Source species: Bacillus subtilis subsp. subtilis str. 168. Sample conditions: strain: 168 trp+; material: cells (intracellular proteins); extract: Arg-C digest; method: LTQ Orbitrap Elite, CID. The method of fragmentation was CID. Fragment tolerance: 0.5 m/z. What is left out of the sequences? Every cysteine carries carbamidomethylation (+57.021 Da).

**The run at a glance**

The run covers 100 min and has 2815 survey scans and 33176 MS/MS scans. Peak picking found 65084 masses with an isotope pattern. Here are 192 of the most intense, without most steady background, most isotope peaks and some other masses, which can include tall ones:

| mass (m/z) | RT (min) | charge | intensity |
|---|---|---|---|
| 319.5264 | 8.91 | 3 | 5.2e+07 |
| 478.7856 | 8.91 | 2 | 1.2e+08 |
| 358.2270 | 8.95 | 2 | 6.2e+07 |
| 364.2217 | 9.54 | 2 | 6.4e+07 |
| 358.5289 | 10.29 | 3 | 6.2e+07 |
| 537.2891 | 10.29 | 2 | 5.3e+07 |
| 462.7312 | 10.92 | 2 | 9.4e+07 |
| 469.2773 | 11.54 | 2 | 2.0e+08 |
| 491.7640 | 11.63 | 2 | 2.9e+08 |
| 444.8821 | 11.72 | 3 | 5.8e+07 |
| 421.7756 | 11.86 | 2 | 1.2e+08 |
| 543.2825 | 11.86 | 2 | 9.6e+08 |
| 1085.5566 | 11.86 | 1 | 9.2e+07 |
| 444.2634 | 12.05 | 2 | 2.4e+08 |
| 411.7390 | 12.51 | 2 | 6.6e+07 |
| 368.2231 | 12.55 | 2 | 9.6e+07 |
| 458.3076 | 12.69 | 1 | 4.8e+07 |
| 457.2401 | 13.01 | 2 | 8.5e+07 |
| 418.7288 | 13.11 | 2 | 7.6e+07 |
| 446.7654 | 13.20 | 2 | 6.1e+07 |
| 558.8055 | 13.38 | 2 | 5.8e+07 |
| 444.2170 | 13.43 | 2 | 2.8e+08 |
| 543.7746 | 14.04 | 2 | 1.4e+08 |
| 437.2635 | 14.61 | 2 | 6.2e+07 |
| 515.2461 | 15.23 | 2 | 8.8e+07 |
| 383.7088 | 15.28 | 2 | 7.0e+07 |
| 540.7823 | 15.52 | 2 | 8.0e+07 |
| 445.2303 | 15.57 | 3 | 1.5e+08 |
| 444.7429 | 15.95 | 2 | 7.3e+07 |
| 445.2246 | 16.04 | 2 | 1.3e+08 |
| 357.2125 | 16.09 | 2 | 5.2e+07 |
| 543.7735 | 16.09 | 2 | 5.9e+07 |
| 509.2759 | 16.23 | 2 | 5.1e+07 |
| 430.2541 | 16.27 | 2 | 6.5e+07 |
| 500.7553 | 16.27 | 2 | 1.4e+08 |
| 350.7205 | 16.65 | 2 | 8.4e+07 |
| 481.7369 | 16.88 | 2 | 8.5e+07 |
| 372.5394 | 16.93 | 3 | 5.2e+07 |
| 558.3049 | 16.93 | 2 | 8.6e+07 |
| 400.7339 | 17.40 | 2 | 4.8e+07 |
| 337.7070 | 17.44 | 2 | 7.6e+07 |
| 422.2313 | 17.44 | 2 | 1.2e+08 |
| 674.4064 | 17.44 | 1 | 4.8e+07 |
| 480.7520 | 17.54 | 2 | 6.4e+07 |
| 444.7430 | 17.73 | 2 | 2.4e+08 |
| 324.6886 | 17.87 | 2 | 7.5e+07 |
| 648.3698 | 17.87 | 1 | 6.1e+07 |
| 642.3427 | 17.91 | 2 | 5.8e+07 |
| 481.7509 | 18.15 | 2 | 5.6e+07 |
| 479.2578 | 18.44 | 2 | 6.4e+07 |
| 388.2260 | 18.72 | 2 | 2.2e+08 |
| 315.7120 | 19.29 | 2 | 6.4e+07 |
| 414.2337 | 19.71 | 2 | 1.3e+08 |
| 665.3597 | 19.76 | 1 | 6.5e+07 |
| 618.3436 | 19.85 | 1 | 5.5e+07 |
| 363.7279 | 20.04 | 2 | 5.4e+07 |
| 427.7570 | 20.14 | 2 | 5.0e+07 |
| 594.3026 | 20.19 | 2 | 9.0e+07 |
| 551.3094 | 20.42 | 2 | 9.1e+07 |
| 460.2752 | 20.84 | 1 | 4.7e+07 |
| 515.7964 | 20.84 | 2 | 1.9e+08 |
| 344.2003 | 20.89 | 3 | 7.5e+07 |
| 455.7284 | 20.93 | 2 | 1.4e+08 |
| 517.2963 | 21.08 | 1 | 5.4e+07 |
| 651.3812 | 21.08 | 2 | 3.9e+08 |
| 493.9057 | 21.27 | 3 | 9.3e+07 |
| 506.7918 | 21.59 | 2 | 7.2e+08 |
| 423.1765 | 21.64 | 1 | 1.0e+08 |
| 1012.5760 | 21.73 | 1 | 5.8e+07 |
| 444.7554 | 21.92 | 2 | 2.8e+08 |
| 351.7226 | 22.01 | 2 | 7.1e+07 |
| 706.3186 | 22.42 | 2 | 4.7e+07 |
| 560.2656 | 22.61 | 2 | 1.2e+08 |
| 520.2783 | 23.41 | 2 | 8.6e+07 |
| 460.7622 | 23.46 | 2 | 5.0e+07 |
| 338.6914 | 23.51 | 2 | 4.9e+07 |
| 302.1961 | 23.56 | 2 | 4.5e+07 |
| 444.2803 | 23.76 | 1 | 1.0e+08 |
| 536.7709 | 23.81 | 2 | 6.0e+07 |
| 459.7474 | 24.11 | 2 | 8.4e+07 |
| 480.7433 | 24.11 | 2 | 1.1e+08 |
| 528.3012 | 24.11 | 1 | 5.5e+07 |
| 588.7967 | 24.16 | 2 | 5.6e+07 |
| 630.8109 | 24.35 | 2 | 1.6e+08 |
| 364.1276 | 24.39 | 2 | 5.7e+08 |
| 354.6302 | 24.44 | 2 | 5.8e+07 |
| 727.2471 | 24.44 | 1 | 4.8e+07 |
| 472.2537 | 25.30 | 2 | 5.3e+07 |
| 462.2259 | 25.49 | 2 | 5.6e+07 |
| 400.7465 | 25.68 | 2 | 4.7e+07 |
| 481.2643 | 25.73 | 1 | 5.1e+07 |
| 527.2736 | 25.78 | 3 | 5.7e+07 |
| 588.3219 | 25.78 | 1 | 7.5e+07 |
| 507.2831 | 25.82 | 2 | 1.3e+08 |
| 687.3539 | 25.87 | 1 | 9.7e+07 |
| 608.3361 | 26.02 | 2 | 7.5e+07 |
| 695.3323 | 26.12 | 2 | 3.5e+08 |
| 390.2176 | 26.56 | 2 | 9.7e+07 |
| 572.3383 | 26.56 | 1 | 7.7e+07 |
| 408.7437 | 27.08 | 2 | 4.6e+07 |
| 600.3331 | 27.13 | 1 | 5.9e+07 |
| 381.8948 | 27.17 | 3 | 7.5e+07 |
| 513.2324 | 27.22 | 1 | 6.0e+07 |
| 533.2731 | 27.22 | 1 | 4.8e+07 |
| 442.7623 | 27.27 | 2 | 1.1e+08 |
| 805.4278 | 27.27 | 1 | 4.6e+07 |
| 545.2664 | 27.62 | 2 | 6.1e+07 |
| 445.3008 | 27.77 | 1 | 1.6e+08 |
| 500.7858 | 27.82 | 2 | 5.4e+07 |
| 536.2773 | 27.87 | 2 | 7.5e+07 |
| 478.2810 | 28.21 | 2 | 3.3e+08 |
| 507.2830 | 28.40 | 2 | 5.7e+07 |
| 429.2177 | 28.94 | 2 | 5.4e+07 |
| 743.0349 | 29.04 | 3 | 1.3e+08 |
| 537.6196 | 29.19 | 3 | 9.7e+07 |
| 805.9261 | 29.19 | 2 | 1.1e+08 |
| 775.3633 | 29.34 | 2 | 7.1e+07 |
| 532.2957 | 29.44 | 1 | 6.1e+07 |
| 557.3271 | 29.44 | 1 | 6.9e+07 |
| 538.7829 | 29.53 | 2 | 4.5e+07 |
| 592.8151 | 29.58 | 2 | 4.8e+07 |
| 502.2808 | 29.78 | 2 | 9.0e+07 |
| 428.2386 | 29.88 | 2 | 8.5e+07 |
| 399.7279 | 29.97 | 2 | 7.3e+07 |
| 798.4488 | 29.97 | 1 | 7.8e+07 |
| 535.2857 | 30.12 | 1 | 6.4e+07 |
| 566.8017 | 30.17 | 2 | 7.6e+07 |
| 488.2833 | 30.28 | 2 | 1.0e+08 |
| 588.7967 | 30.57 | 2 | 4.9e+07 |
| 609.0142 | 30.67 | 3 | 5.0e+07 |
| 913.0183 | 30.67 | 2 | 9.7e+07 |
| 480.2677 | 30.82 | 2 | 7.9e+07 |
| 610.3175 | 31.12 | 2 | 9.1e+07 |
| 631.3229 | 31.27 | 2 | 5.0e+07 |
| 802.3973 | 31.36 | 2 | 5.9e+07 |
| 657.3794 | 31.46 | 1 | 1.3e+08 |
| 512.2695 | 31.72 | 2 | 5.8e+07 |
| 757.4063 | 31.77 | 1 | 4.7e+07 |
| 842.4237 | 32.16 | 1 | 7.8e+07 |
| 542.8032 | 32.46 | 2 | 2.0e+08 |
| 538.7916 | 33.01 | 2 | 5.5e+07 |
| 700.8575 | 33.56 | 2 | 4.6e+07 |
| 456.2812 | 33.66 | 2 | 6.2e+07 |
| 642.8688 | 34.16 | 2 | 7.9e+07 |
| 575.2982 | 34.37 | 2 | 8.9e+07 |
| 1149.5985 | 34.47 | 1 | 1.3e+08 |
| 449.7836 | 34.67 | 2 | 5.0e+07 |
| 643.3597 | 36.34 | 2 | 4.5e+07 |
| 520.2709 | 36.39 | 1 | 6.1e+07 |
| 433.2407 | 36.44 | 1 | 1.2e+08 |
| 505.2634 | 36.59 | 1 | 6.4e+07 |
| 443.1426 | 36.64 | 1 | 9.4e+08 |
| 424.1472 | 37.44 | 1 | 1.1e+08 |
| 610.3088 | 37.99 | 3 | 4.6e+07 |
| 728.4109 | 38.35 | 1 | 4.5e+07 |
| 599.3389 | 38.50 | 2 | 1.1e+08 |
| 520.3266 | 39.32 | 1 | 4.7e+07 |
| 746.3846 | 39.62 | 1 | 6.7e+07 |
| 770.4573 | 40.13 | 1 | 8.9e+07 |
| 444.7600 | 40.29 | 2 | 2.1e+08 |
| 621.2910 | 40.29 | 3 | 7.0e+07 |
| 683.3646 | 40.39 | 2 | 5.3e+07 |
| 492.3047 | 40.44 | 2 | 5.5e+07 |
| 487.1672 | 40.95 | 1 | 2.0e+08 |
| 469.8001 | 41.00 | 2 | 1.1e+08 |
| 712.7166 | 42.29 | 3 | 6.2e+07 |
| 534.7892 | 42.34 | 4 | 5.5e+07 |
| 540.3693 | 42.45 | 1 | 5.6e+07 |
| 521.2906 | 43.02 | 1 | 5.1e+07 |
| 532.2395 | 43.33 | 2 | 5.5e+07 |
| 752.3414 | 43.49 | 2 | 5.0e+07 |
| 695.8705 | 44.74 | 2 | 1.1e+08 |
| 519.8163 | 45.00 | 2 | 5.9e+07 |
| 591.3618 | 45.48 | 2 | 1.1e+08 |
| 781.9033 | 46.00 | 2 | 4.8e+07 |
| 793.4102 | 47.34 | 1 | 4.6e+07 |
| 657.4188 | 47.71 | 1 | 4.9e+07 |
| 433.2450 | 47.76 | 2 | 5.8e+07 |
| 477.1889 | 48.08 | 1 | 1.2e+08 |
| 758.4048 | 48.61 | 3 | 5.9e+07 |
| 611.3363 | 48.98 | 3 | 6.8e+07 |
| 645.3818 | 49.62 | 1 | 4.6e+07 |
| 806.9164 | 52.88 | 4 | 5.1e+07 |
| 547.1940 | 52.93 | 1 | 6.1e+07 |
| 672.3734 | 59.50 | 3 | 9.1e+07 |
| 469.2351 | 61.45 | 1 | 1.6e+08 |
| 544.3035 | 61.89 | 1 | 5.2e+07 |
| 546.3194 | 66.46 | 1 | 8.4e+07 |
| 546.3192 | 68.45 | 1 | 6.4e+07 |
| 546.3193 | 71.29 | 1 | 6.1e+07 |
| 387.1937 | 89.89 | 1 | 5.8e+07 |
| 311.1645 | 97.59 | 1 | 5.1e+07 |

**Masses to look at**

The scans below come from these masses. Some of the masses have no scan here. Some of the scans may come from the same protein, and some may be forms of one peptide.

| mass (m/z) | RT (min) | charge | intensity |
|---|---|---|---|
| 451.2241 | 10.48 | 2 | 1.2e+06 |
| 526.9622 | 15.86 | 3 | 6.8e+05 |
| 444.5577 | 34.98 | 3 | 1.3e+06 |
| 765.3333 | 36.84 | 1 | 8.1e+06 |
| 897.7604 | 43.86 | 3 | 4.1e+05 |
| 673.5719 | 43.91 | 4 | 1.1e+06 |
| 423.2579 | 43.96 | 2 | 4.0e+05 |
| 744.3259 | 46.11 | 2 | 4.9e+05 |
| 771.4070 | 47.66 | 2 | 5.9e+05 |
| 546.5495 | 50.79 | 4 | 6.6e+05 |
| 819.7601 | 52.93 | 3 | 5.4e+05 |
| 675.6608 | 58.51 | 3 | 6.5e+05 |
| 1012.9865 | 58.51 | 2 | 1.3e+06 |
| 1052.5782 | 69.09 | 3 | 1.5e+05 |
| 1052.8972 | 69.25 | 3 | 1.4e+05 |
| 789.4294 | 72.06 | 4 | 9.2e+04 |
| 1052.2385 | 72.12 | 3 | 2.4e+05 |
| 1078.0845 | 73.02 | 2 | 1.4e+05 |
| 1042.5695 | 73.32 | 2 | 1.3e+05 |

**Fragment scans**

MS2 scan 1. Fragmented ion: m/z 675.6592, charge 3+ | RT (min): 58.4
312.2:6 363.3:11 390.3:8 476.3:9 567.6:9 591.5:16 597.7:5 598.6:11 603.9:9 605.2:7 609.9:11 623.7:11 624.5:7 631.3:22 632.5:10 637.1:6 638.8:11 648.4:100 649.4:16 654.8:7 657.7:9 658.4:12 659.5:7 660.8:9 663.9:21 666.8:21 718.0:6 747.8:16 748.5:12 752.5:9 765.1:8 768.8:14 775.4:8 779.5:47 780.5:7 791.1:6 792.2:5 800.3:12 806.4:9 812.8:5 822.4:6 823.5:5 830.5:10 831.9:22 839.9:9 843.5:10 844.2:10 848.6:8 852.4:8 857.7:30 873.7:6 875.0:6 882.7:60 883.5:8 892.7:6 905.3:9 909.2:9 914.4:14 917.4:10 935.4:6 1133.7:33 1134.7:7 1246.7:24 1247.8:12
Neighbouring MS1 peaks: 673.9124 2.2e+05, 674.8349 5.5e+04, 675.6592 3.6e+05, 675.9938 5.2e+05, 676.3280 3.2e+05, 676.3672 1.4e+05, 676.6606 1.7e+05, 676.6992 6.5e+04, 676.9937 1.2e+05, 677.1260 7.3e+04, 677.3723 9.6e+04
Fragment annotation:
mz,ion
648.4,y6
882.7,b16^2
779.5,y7
1133.7,b10
857.7,y15^2
1246.7,b11
831.9,b15^2
591.5,y5
914.4,y16^2
1247.8,b11 isotope
363.3,y3
598.6,y11^2
830.5,b7
567.6,b10^2
476.3,y4
848.6,y15-H2O^2
390.3,y7^2
775.4,b14^2
1134.7,b10 isotope
780.5,y7 isotope
873.7,b16-H2O^2
718.0,b13^2
892.7,y8
Peptide matches:
* VVIPEEYMGDIMGDITSR (99%)

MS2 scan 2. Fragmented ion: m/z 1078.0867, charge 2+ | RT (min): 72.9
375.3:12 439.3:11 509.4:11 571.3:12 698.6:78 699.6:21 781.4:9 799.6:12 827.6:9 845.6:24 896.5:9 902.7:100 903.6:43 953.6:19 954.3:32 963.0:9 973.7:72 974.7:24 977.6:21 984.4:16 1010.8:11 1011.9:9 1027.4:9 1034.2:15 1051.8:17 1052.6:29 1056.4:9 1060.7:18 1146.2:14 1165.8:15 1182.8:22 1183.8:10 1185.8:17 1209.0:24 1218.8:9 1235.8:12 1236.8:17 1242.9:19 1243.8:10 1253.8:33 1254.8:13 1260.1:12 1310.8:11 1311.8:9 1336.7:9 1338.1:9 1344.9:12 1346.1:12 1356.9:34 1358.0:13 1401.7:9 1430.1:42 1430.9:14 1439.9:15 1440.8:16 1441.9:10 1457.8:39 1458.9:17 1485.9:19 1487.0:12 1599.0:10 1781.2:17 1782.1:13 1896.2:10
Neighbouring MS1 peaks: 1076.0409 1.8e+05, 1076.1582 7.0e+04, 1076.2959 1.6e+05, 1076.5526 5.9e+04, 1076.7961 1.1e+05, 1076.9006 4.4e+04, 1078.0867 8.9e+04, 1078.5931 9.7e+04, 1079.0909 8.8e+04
Fragment annotation:
mz,ion
902.7,y8
698.6,y6
973.7,y9
903.6,y8 isotope
1457.8,b15
1356.9,y13
1253.8,b13
1052.6,b11-NH3
974.7,y9 isotope
845.6,y7
1182.8,b12
699.6,y6 isotope
953.6,b10-NH3
1242.9,y12
1485.9,y14
1458.9,b15 isotope
1185.8,y11
1236.8,b13-NH3
1781.2,b18
1440.8,b15-NH3
1439.9,b15-H2O
1782.1,b18 isotope
1254.8,b13 isotope
1358.0,y13 isotope
1487.0,y14 isotope
799.6,b8
375.3,y3
1235.8,b13-H2O
1310.8,b14
1183.8,b12 isotope
1441.9,b15-NH3 isotope
1896.2,b19 or y18-H2O
1599.0,y15
1243.8,y12 isotope
827.6,y7-H2O
1311.8,b14 isotope
896.5,b9-NH3
781.4,b8-H2O
Peptide matches:
* AGLEDALENGVLAGFPLIDIK (99%)

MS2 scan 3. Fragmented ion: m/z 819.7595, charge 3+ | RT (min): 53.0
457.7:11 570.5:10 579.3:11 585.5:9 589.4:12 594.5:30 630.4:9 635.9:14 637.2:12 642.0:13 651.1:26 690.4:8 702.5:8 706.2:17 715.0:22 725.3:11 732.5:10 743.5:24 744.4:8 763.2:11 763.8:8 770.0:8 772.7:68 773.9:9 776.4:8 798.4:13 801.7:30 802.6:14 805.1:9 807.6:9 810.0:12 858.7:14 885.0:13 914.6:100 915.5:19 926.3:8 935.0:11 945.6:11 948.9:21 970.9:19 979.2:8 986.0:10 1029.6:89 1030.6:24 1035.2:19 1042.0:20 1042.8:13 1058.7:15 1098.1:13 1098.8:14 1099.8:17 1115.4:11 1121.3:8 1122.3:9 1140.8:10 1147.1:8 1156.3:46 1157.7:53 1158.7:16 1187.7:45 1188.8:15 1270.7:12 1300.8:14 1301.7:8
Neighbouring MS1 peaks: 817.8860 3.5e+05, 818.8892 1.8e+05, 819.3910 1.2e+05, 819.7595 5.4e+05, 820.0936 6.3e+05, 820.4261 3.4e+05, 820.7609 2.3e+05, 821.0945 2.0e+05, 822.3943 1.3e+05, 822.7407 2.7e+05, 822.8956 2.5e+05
Fragment annotation:
mz,ion
914.6,y8
1029.6,y9
772.7,b14^2
1157.7,y10
1156.3,b21^2
1187.7,b11
594.5,b11^2
651.1,b12^2
1030.6,y9 isotope
743.5,b7
715.0,b13^2
970.9,b18^2 or y17^2
1035.2,b19^2
915.5,y8 isotope
1099.8,b20^2
1158.7,y10 isotope
1058.7,b10
1188.8,b11 isotope
1300.8,b12
635.9,y11^2
642.0,b12-H2O^2
589.4,y5
1270.7,y11
945.6,b9
585.5,b11-H2O^2
630.4,b6
1301.7,b12 isotope
744.4,b7 isotope
702.5,y6
926.3,b17-H2O^2
1147.1,b21-H2O^2
Peptide matches:
* GTEKTILDSLEIQDPDLAEEIK (99%)

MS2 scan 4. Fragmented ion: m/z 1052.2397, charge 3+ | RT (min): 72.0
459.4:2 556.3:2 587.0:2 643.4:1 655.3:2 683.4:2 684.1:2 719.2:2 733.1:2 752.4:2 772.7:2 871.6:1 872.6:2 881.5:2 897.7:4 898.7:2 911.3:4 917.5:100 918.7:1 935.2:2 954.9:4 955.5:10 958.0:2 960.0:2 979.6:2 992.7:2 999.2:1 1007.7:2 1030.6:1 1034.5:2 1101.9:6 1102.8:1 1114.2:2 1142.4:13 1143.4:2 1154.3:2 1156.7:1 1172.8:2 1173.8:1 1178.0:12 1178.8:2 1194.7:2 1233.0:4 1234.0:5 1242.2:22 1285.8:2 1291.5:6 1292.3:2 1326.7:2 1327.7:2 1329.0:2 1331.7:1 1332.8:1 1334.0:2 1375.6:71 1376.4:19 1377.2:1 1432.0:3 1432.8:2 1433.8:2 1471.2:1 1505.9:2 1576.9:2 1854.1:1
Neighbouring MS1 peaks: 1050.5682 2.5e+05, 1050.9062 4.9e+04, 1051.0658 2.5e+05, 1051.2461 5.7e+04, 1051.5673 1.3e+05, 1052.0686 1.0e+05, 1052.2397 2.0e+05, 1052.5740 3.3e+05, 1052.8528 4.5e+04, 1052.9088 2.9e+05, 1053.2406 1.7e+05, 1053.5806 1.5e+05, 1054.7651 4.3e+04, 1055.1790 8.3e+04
Fragment annotation:
mz,ion
917.5,y27^3
1375.6,y27^2
1242.2,y24^2
1142.4,y22^2
1178.0,b23^2 or y23^2
1101.9,y10
954.9,y28^3
897.7,y8
1432.0,y28^2
1326.7,y26^2
655.3,b6-H2O
1285.8,y12
898.7,y8 isotope
1102.8,y10 isotope
Peptide matches:
* EYIPAVQAGLEDALENGVLAGFPLIDIKAK (99%)

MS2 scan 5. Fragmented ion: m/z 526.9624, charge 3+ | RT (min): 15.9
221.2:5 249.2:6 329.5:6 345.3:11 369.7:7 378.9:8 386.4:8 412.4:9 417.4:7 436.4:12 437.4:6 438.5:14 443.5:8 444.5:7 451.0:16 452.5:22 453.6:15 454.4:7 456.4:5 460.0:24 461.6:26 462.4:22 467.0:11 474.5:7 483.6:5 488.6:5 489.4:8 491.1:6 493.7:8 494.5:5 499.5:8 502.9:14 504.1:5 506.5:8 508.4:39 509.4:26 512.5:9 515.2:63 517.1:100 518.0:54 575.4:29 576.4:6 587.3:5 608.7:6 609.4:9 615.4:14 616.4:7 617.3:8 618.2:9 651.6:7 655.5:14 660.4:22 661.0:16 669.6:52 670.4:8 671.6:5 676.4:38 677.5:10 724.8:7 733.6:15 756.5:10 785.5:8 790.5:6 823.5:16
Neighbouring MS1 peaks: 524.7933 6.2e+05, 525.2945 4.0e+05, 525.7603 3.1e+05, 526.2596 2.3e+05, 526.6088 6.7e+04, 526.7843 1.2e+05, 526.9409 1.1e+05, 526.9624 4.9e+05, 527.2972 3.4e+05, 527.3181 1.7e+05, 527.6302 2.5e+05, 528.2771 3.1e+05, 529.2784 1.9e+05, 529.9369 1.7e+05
Fragment annotation:
mz,ion
669.6,y12^2
676.4,y6
575.4,y5
452.5,b8^2
823.5,y7
733.6,y13^2
655.5,b6
502.9,b9^2
345.3,y3
677.5,y6 isotope
756.5,b7
512.5,y9^2
618.2,b11^2
412.4,y7^2
443.5,b8-H2O^2
378.9,b7^2
499.5,b4
474.5,y4
576.4,y5 isotope
Peptide matches:
* LKEKGVTFTTEPTK (99%)

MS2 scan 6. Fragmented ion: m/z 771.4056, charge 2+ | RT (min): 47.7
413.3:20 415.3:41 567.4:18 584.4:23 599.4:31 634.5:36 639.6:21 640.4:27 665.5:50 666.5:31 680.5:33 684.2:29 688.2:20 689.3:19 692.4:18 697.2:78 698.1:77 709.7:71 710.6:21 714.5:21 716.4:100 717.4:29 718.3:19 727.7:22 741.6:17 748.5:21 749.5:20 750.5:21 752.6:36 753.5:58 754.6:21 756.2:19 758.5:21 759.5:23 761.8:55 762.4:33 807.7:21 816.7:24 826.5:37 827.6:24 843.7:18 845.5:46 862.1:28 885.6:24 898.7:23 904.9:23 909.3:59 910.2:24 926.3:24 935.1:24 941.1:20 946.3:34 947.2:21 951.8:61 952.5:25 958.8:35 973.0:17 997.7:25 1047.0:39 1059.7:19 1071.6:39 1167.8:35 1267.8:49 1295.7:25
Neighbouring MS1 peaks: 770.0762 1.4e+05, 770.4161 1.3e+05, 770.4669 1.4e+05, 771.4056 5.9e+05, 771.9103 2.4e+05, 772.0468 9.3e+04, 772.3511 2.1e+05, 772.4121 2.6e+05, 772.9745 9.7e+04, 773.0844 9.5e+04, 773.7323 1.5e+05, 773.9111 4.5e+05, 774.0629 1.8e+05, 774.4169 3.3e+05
Fragment annotation:
mz,ion
716.4,y6
1267.8,y11
845.5,y7
1071.6,y9
826.5,b7
634.5,y11^2
958.8,y8
1167.8,b10
762.4,prec-H2O^2
717.4,y6 isotope
1295.7,b11
827.6,b7 isotope
584.4,b5
567.4,b5-NH3
Peptide matches:
* CNPVLLEPIMKVE (99%)

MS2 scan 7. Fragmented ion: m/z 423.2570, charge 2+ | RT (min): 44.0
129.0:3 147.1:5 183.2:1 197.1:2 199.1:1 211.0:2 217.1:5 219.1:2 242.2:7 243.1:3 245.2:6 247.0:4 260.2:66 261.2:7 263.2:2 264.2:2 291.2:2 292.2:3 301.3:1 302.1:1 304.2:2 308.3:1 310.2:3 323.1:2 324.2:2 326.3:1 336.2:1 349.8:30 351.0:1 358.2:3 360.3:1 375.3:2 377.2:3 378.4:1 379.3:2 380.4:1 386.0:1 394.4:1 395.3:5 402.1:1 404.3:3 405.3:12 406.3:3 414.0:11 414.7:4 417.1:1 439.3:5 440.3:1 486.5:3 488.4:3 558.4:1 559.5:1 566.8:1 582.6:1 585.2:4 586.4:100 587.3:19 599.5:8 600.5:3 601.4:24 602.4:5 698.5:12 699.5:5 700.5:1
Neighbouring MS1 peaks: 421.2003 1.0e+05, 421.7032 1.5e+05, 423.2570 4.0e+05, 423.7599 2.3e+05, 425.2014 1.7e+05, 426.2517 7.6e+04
Fragment annotation:
mz,ion
586.4,b5
260.2,y2
349.8,y6^2
601.4,y5
587.3,b5 isotope
698.5,y6
414.0,prec-H2O^2
242.2,y2-H2O
245.2,b2
602.4,y5 isotope
147.1,y1
488.4,y4
Peptide matches:
* FPLIDIK (99%)

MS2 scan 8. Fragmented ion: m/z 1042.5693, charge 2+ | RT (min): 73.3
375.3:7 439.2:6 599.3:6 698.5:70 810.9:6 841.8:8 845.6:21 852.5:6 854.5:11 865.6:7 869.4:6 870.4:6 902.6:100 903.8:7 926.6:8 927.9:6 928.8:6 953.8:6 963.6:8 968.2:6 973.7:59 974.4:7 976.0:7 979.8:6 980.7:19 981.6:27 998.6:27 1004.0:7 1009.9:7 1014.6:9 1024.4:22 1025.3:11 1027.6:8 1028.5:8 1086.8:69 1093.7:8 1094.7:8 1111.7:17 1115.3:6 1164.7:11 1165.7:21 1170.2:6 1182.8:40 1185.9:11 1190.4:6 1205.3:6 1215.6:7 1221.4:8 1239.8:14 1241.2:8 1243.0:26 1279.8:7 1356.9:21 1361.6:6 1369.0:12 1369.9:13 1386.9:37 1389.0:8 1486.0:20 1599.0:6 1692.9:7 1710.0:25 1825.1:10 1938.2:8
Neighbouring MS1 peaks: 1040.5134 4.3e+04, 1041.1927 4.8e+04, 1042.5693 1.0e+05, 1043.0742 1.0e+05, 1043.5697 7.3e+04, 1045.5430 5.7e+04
Against scan 2, this peptide measures about 71.03 Da lighter. Recurring here: that scan's y7, y8, y9, y11, y12, y13, y14 and y15. Moved by the same mass: scan 2's b12 to 1111.7 (b11 here), b13 to 1182.8 (b12 here), b14 to 1239.8 (b13 here), b15 to 1386.9 (b14 here), b18 to 1710.0 (b17 here).
Fragment annotation:
mz,ion
902.6,y8
698.5,y6
1086.8,y10
973.7,y9
1182.8,b12
1386.9,b14
998.6,b10
981.6,b10-NH3
1243.0,y12
1710.0,b17
1356.9,y13
1165.7,b12-NH3
845.6,y7
1486.0,y14
980.7,b10-H2O
1111.7,b11
1239.8,b13
1369.9,b14-NH3
1185.9,y11
1164.7,b12-H2O
1825.1,b18
1938.2,b19
1094.7,b11-NH3
1093.7,b11-H2O
375.3,y3
903.8,y8 isotope
1692.9,b17-NH3
599.3,b6
1599.0,y15
Peptide matches:
* GLEDALENGVLAGFPLIDIK (99%)

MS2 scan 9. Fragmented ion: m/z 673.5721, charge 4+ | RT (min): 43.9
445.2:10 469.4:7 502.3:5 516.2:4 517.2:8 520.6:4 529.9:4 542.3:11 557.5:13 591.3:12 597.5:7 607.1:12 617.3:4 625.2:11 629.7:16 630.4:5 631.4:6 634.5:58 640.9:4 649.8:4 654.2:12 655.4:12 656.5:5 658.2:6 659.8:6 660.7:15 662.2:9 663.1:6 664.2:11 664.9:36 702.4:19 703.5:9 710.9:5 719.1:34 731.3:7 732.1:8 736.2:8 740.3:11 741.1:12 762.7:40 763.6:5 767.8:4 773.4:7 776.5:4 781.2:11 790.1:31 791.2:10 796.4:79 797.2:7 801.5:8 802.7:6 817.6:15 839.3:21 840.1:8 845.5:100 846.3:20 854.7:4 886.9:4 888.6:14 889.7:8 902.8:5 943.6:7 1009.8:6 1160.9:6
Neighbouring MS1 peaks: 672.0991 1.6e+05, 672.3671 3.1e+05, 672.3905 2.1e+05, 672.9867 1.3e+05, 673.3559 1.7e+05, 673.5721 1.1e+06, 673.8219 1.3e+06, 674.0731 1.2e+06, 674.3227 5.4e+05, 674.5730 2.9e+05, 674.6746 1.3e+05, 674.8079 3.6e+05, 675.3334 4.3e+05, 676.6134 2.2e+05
Fragment annotation:
mz,ion
845.5,y21^3
796.4,y20^3
762.7,y19^3
719.1,y18^3
790.1,b13^2
702.4,y6
629.7,y16^3
817.6,y14^2
888.6,y8
557.5,y10^2
591.3,y15^3
607.1,y11^2
664.2,b17^3
740.3,b12^2
703.5,y6 isotope
736.2,y13^2
801.5,y7
889.7,y8 isotope
943.6,y16^2
631.4,y5
502.3,y4
Peptide matches:
* GTFTMHMDHYEEVPKSVAEEIIK (99%)

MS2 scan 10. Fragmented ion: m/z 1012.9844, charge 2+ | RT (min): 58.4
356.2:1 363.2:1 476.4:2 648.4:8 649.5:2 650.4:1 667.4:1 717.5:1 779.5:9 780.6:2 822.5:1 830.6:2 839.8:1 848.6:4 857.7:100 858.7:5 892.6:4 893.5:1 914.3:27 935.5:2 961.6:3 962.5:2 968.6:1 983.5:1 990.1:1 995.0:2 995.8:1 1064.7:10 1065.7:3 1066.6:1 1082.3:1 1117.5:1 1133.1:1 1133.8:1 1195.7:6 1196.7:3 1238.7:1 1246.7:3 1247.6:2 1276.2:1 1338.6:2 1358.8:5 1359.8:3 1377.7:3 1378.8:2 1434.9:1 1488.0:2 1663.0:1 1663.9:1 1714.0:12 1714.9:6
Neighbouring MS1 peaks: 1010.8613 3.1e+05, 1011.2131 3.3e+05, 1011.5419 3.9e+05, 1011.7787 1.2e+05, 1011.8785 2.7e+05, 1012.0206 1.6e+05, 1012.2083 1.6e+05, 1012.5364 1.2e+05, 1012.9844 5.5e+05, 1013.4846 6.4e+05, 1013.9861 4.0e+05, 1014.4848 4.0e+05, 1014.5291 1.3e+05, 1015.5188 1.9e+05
Same neutral mass as scan 1, at another charge and at about the same time. The peaks in common include that scan's b11, y4, y6, y7, y8, y15^2 and y16^2.
Fragment annotation:
mz,ion
857.7,y15^2
914.3,y16^2
1714.0,y15
1064.7,y10
779.5,y7
648.4,y6
1714.9,y15 isotope
1195.7,y11
1358.8,y12
892.6,y8
848.6,y15-H2O^2
1246.7,b11
1377.7,b12
1065.7,y10 isotope
961.6,b8
1196.7,y11 isotope
780.6,y7 isotope
476.4,y4
1247.6,b11 isotope
962.5,b8 isotope
1378.8,b12 isotope
893.5,y8 isotope
Peptide matches:
* VVIPEEYMGDIMGDITSR (99%)

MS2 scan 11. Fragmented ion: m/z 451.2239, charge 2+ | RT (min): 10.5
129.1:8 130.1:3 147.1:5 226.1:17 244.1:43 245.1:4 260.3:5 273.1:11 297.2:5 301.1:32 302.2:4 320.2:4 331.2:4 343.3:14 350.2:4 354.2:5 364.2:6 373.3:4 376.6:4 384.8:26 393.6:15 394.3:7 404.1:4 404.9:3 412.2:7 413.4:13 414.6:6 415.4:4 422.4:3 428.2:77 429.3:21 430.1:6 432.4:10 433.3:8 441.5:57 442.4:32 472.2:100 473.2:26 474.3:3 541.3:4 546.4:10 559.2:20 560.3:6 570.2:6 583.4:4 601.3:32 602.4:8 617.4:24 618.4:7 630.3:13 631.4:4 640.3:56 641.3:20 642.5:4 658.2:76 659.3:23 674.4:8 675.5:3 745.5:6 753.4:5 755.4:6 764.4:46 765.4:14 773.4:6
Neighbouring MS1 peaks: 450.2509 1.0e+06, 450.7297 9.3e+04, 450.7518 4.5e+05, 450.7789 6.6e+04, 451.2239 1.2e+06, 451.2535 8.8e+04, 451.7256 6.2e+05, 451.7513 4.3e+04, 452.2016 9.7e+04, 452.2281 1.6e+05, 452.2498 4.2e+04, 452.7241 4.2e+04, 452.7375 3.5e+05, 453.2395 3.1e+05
Fragment annotation:
mz,ion
472.2,y4
658.2,b5
640.3,b5-H2O
764.4,y6
244.1,y2
601.3,y5
301.1,b2
473.2,y4 isotope
659.3,b5 isotope
559.2,b4
641.3,b5-H2O isotope
226.1,y2-H2O
343.3,y3
765.4,y6 isotope
273.1,a2
602.4,y5 isotope
129.1,y1-H2O
412.2,b3-H2O
560.3,b4 isotope
755.4,b6
147.1,y1
583.4,y5-H2O
Peptide matches:
* HYEEVPK (99%)

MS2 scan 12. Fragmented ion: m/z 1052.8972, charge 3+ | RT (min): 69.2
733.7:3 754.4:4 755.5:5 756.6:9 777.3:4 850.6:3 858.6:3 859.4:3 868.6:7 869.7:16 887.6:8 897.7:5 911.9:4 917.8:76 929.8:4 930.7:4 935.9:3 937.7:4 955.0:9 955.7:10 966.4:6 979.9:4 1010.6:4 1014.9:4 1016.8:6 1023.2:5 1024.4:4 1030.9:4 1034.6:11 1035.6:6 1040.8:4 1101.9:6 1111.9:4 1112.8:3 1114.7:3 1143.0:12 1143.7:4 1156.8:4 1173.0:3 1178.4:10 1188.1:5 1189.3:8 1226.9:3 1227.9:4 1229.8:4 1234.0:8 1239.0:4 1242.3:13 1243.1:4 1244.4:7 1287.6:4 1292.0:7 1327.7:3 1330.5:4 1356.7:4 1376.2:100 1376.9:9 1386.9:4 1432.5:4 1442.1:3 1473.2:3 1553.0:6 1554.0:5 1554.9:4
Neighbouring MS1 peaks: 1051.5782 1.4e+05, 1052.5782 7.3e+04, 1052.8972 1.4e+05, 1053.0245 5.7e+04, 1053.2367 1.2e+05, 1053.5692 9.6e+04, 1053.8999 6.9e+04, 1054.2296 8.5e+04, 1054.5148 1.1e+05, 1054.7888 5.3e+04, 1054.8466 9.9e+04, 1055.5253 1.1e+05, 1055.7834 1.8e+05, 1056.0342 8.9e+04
Fragment annotation:
mz,ion
1376.2,y27^2
917.8,y27^3
1143.0,y22^2
1178.4,y23^2
955.7,y28^3
1234.0,y24-H2O^2 or y24-NH3^2
897.7,y8
1287.6,b12
Peptide matches:
* EYIPAVQ[+0.9840]AGLEDALEN[+0.9840]GVLAGFPLIDIKAK (30%)
* EYIPAVQAGLEDALEN[+0.9840]GVLAGFPLIDIKAK at M+1 (15%)
The extra dalton could be deamidation or an isotope peak.

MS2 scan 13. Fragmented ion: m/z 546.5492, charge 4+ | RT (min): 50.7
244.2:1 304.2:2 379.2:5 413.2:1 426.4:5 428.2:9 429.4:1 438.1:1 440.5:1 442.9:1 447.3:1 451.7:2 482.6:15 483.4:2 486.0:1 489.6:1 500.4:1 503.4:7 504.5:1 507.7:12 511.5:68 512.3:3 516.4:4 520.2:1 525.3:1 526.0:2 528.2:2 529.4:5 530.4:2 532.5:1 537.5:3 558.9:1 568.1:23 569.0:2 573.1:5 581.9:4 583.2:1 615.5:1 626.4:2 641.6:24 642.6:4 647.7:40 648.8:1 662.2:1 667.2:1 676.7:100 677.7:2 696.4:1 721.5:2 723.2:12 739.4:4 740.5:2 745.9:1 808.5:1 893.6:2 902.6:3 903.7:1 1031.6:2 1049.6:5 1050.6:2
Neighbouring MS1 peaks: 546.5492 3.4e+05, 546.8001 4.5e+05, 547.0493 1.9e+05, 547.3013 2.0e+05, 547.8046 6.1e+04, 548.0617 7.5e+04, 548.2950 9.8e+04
Fragment annotation:
mz,ion
676.7,y17^3
511.5,y8^2
647.7,y16^3
641.6,y10^2
568.1,y9^2
482.6,y11^3
723.2,y11^2
428.2,y10^3
379.2,y9^3
426.4,y6^2
1049.6,b10
573.1,b11-H2O^2
581.9,b11^2
739.4,b8
516.4,b10-H2O^2
902.6,b9
740.5,b8 isotope
1050.6,b10 isotope
903.7,b9 isotope
Peptide matches:
* GVSPVEGLYFIGLPWQHKR (99%)

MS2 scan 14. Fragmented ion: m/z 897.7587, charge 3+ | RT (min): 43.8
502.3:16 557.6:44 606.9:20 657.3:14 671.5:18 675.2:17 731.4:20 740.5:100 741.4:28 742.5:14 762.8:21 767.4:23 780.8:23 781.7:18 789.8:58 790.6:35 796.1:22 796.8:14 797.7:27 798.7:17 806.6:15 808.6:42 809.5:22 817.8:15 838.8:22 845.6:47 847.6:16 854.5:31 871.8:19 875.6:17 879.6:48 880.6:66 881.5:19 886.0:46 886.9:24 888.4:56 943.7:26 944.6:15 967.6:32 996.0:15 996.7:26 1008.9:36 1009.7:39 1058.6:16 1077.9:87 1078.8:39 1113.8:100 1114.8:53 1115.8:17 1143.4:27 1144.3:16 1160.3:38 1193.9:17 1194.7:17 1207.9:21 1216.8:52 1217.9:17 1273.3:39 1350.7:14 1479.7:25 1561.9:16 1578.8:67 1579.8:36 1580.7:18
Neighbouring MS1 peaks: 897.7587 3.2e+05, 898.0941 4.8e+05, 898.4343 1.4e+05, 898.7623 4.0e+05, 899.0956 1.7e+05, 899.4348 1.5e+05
Same neutral mass as scan 9, at another charge and at about the same time. Shared peaks include scan 9's b13^2, y4, y8, y10^2, y11^2, y14^2, y16^2 and y19^3.
Fragment annotation:
mz,ion
1113.8,y10
740.5,b12^2
1077.9,y18^2
1578.8,b13
789.8,b13^2
888.4,y8
1114.8,y10 isotope
1216.8,b21^2
886.0,y15^2
557.6,y10^2
1273.3,b22^2
1160.3,b20^2
1008.9,y17^2
1579.8,b13 isotope
1143.4,y19^2
943.7,y16^2
1479.7,b12
838.8,b14^2
762.8,y19^3
1207.9,b21-H2O^2
606.9,y11^2
671.5,y12^2
1193.9,y20^2
1058.6,b9
502.3,y4
817.8,y14^2
806.6,b7
1350.7,b11
Peptide matches:
* GTFTMHMDHYEEVPKSVAEEIIK (99%)

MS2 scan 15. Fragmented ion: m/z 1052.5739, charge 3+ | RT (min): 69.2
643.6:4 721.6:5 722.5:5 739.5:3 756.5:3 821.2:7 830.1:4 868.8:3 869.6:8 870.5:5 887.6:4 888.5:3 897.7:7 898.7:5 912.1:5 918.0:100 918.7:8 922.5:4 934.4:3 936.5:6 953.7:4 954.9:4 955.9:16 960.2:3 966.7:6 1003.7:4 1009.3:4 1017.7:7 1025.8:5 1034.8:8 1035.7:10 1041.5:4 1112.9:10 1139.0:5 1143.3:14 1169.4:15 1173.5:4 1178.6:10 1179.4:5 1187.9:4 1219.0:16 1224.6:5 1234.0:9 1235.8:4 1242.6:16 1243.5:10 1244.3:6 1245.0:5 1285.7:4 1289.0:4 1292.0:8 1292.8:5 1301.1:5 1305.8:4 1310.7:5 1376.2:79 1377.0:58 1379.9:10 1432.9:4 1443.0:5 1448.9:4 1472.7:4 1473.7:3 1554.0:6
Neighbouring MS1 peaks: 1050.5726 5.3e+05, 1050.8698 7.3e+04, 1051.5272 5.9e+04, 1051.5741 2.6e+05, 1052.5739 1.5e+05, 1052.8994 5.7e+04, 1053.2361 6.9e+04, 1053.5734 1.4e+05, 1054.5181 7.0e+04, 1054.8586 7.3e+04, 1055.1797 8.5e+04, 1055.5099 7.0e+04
Fragment annotation:
mz,ion
1376.2,y27^2
1242.6,y24^2
1169.4,y23-H2O^2 or b23-H2O^2
1178.6,b23^2 or y23^2
1234.0,y24-NH3^2
897.7,y8
898.7,y8 isotope
1285.7,y12
Peptide matches:
* EYIPAVQAGLEDALEN[+0.9840]GVLAGFPLIDIKAK (25%)
* EYIPAVQ[+0.9840]AGLEDALENGVLAGFPLIDIKAK (5%)
Same sequence; the site is what is uncertain.

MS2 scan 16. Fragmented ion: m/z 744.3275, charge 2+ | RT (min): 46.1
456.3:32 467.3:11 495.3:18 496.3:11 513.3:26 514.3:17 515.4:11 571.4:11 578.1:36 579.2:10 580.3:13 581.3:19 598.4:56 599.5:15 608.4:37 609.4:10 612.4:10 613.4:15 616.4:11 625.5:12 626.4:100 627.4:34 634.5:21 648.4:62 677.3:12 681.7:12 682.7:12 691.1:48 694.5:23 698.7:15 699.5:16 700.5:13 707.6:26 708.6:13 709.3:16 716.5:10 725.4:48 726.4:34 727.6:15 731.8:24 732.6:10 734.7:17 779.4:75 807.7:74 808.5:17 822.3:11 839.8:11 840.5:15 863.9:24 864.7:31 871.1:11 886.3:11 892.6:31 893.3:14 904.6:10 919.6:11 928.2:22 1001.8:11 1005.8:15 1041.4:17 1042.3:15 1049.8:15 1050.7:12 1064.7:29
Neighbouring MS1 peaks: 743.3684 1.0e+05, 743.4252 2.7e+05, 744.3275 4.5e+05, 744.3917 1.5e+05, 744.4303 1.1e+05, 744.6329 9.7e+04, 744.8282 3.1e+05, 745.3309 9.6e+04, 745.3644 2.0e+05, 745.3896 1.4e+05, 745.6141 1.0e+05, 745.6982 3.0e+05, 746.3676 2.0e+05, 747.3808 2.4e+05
Relative to scan 10, this peptide measures about 537.31 Da lighter. The peaks in common include scan 10's y6, y7, y8 and y10. Moved by the same mass: that scan's b11 to 709.3 (b6 here), b12 to 840.5 (b7 here).
Fragment annotation:
mz,ion
779.4,y7
648.4,y6
598.4,y11^2
578.1,b5-H2O
892.6,y8
1064.7,y10
709.3,b6
840.5,b7
822.3,b7-H2O
579.2,b5-H2O isotope
Peptide matches:
* EYMGDIMGDITSR (80%)

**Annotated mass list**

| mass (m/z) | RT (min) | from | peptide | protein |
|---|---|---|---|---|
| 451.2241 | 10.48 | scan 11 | HYEEVPK | fusA |
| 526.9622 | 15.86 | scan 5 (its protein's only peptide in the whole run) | LKEKGVTFTTEPTK | yurT (rests on one peptide) |
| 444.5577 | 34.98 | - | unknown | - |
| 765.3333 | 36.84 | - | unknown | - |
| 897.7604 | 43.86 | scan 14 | GTFTMHMDHYEEVPKSVAEEIIK | fusA |
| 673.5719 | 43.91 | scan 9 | GTFTMHMDHYEEVPKSVAEEIIK | fusA |
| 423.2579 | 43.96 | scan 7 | FPLIDIK | fusA |
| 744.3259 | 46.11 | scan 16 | EYMGDIMGDITSR (uncertain) | fusA, if the peptide is right |
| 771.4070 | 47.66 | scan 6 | CNPVLLEPIMKVE | fusA |
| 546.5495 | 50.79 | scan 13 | GVSPVEGLYFIGLPWQHKR | czcO |
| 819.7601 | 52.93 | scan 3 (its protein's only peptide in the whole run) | GTEKTILDSLEIQDPDLAEEIK | fliG (rests on one peptide) |
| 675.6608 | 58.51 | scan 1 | VVIPEEYMGDIMGDITSR | fusA |
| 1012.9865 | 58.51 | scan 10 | VVIPEEYMGDIMGDITSR | fusA |
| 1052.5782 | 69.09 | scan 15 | EYIPAVQAGLEDALEN[+0.9840]GVLAGFPLIDIKAK (only a guess) | fusA, if the peptide is right |
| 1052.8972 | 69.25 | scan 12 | EYIPAVQ[+0.9840]AGLEDALEN[+0.9840]GVLAGFPLIDIKAK (only a guess) | fusA, if the peptide is right |
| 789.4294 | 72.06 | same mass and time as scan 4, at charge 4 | EYIPAVQAGLEDALENGVLAGFPLIDIKAK | fusA |
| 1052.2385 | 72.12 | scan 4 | EYIPAVQAGLEDALENGVLAGFPLIDIKAK | fusA |
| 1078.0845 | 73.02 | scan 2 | AGLEDALENGVLAGFPLIDIK | fusA |
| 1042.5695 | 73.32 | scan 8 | GLEDALENGVLAGFPLIDIK | fusA |

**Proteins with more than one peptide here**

- Scans 1, 2, 4, 6, 7, 8, 9, 10, 11 and 14: 8 peptides of Elongation factor G (fusA, P80868). These scans cover residues 535-564, 595-625 and 665-687 of its 692 residues. Scans 12, 15 and 16 may belong here too.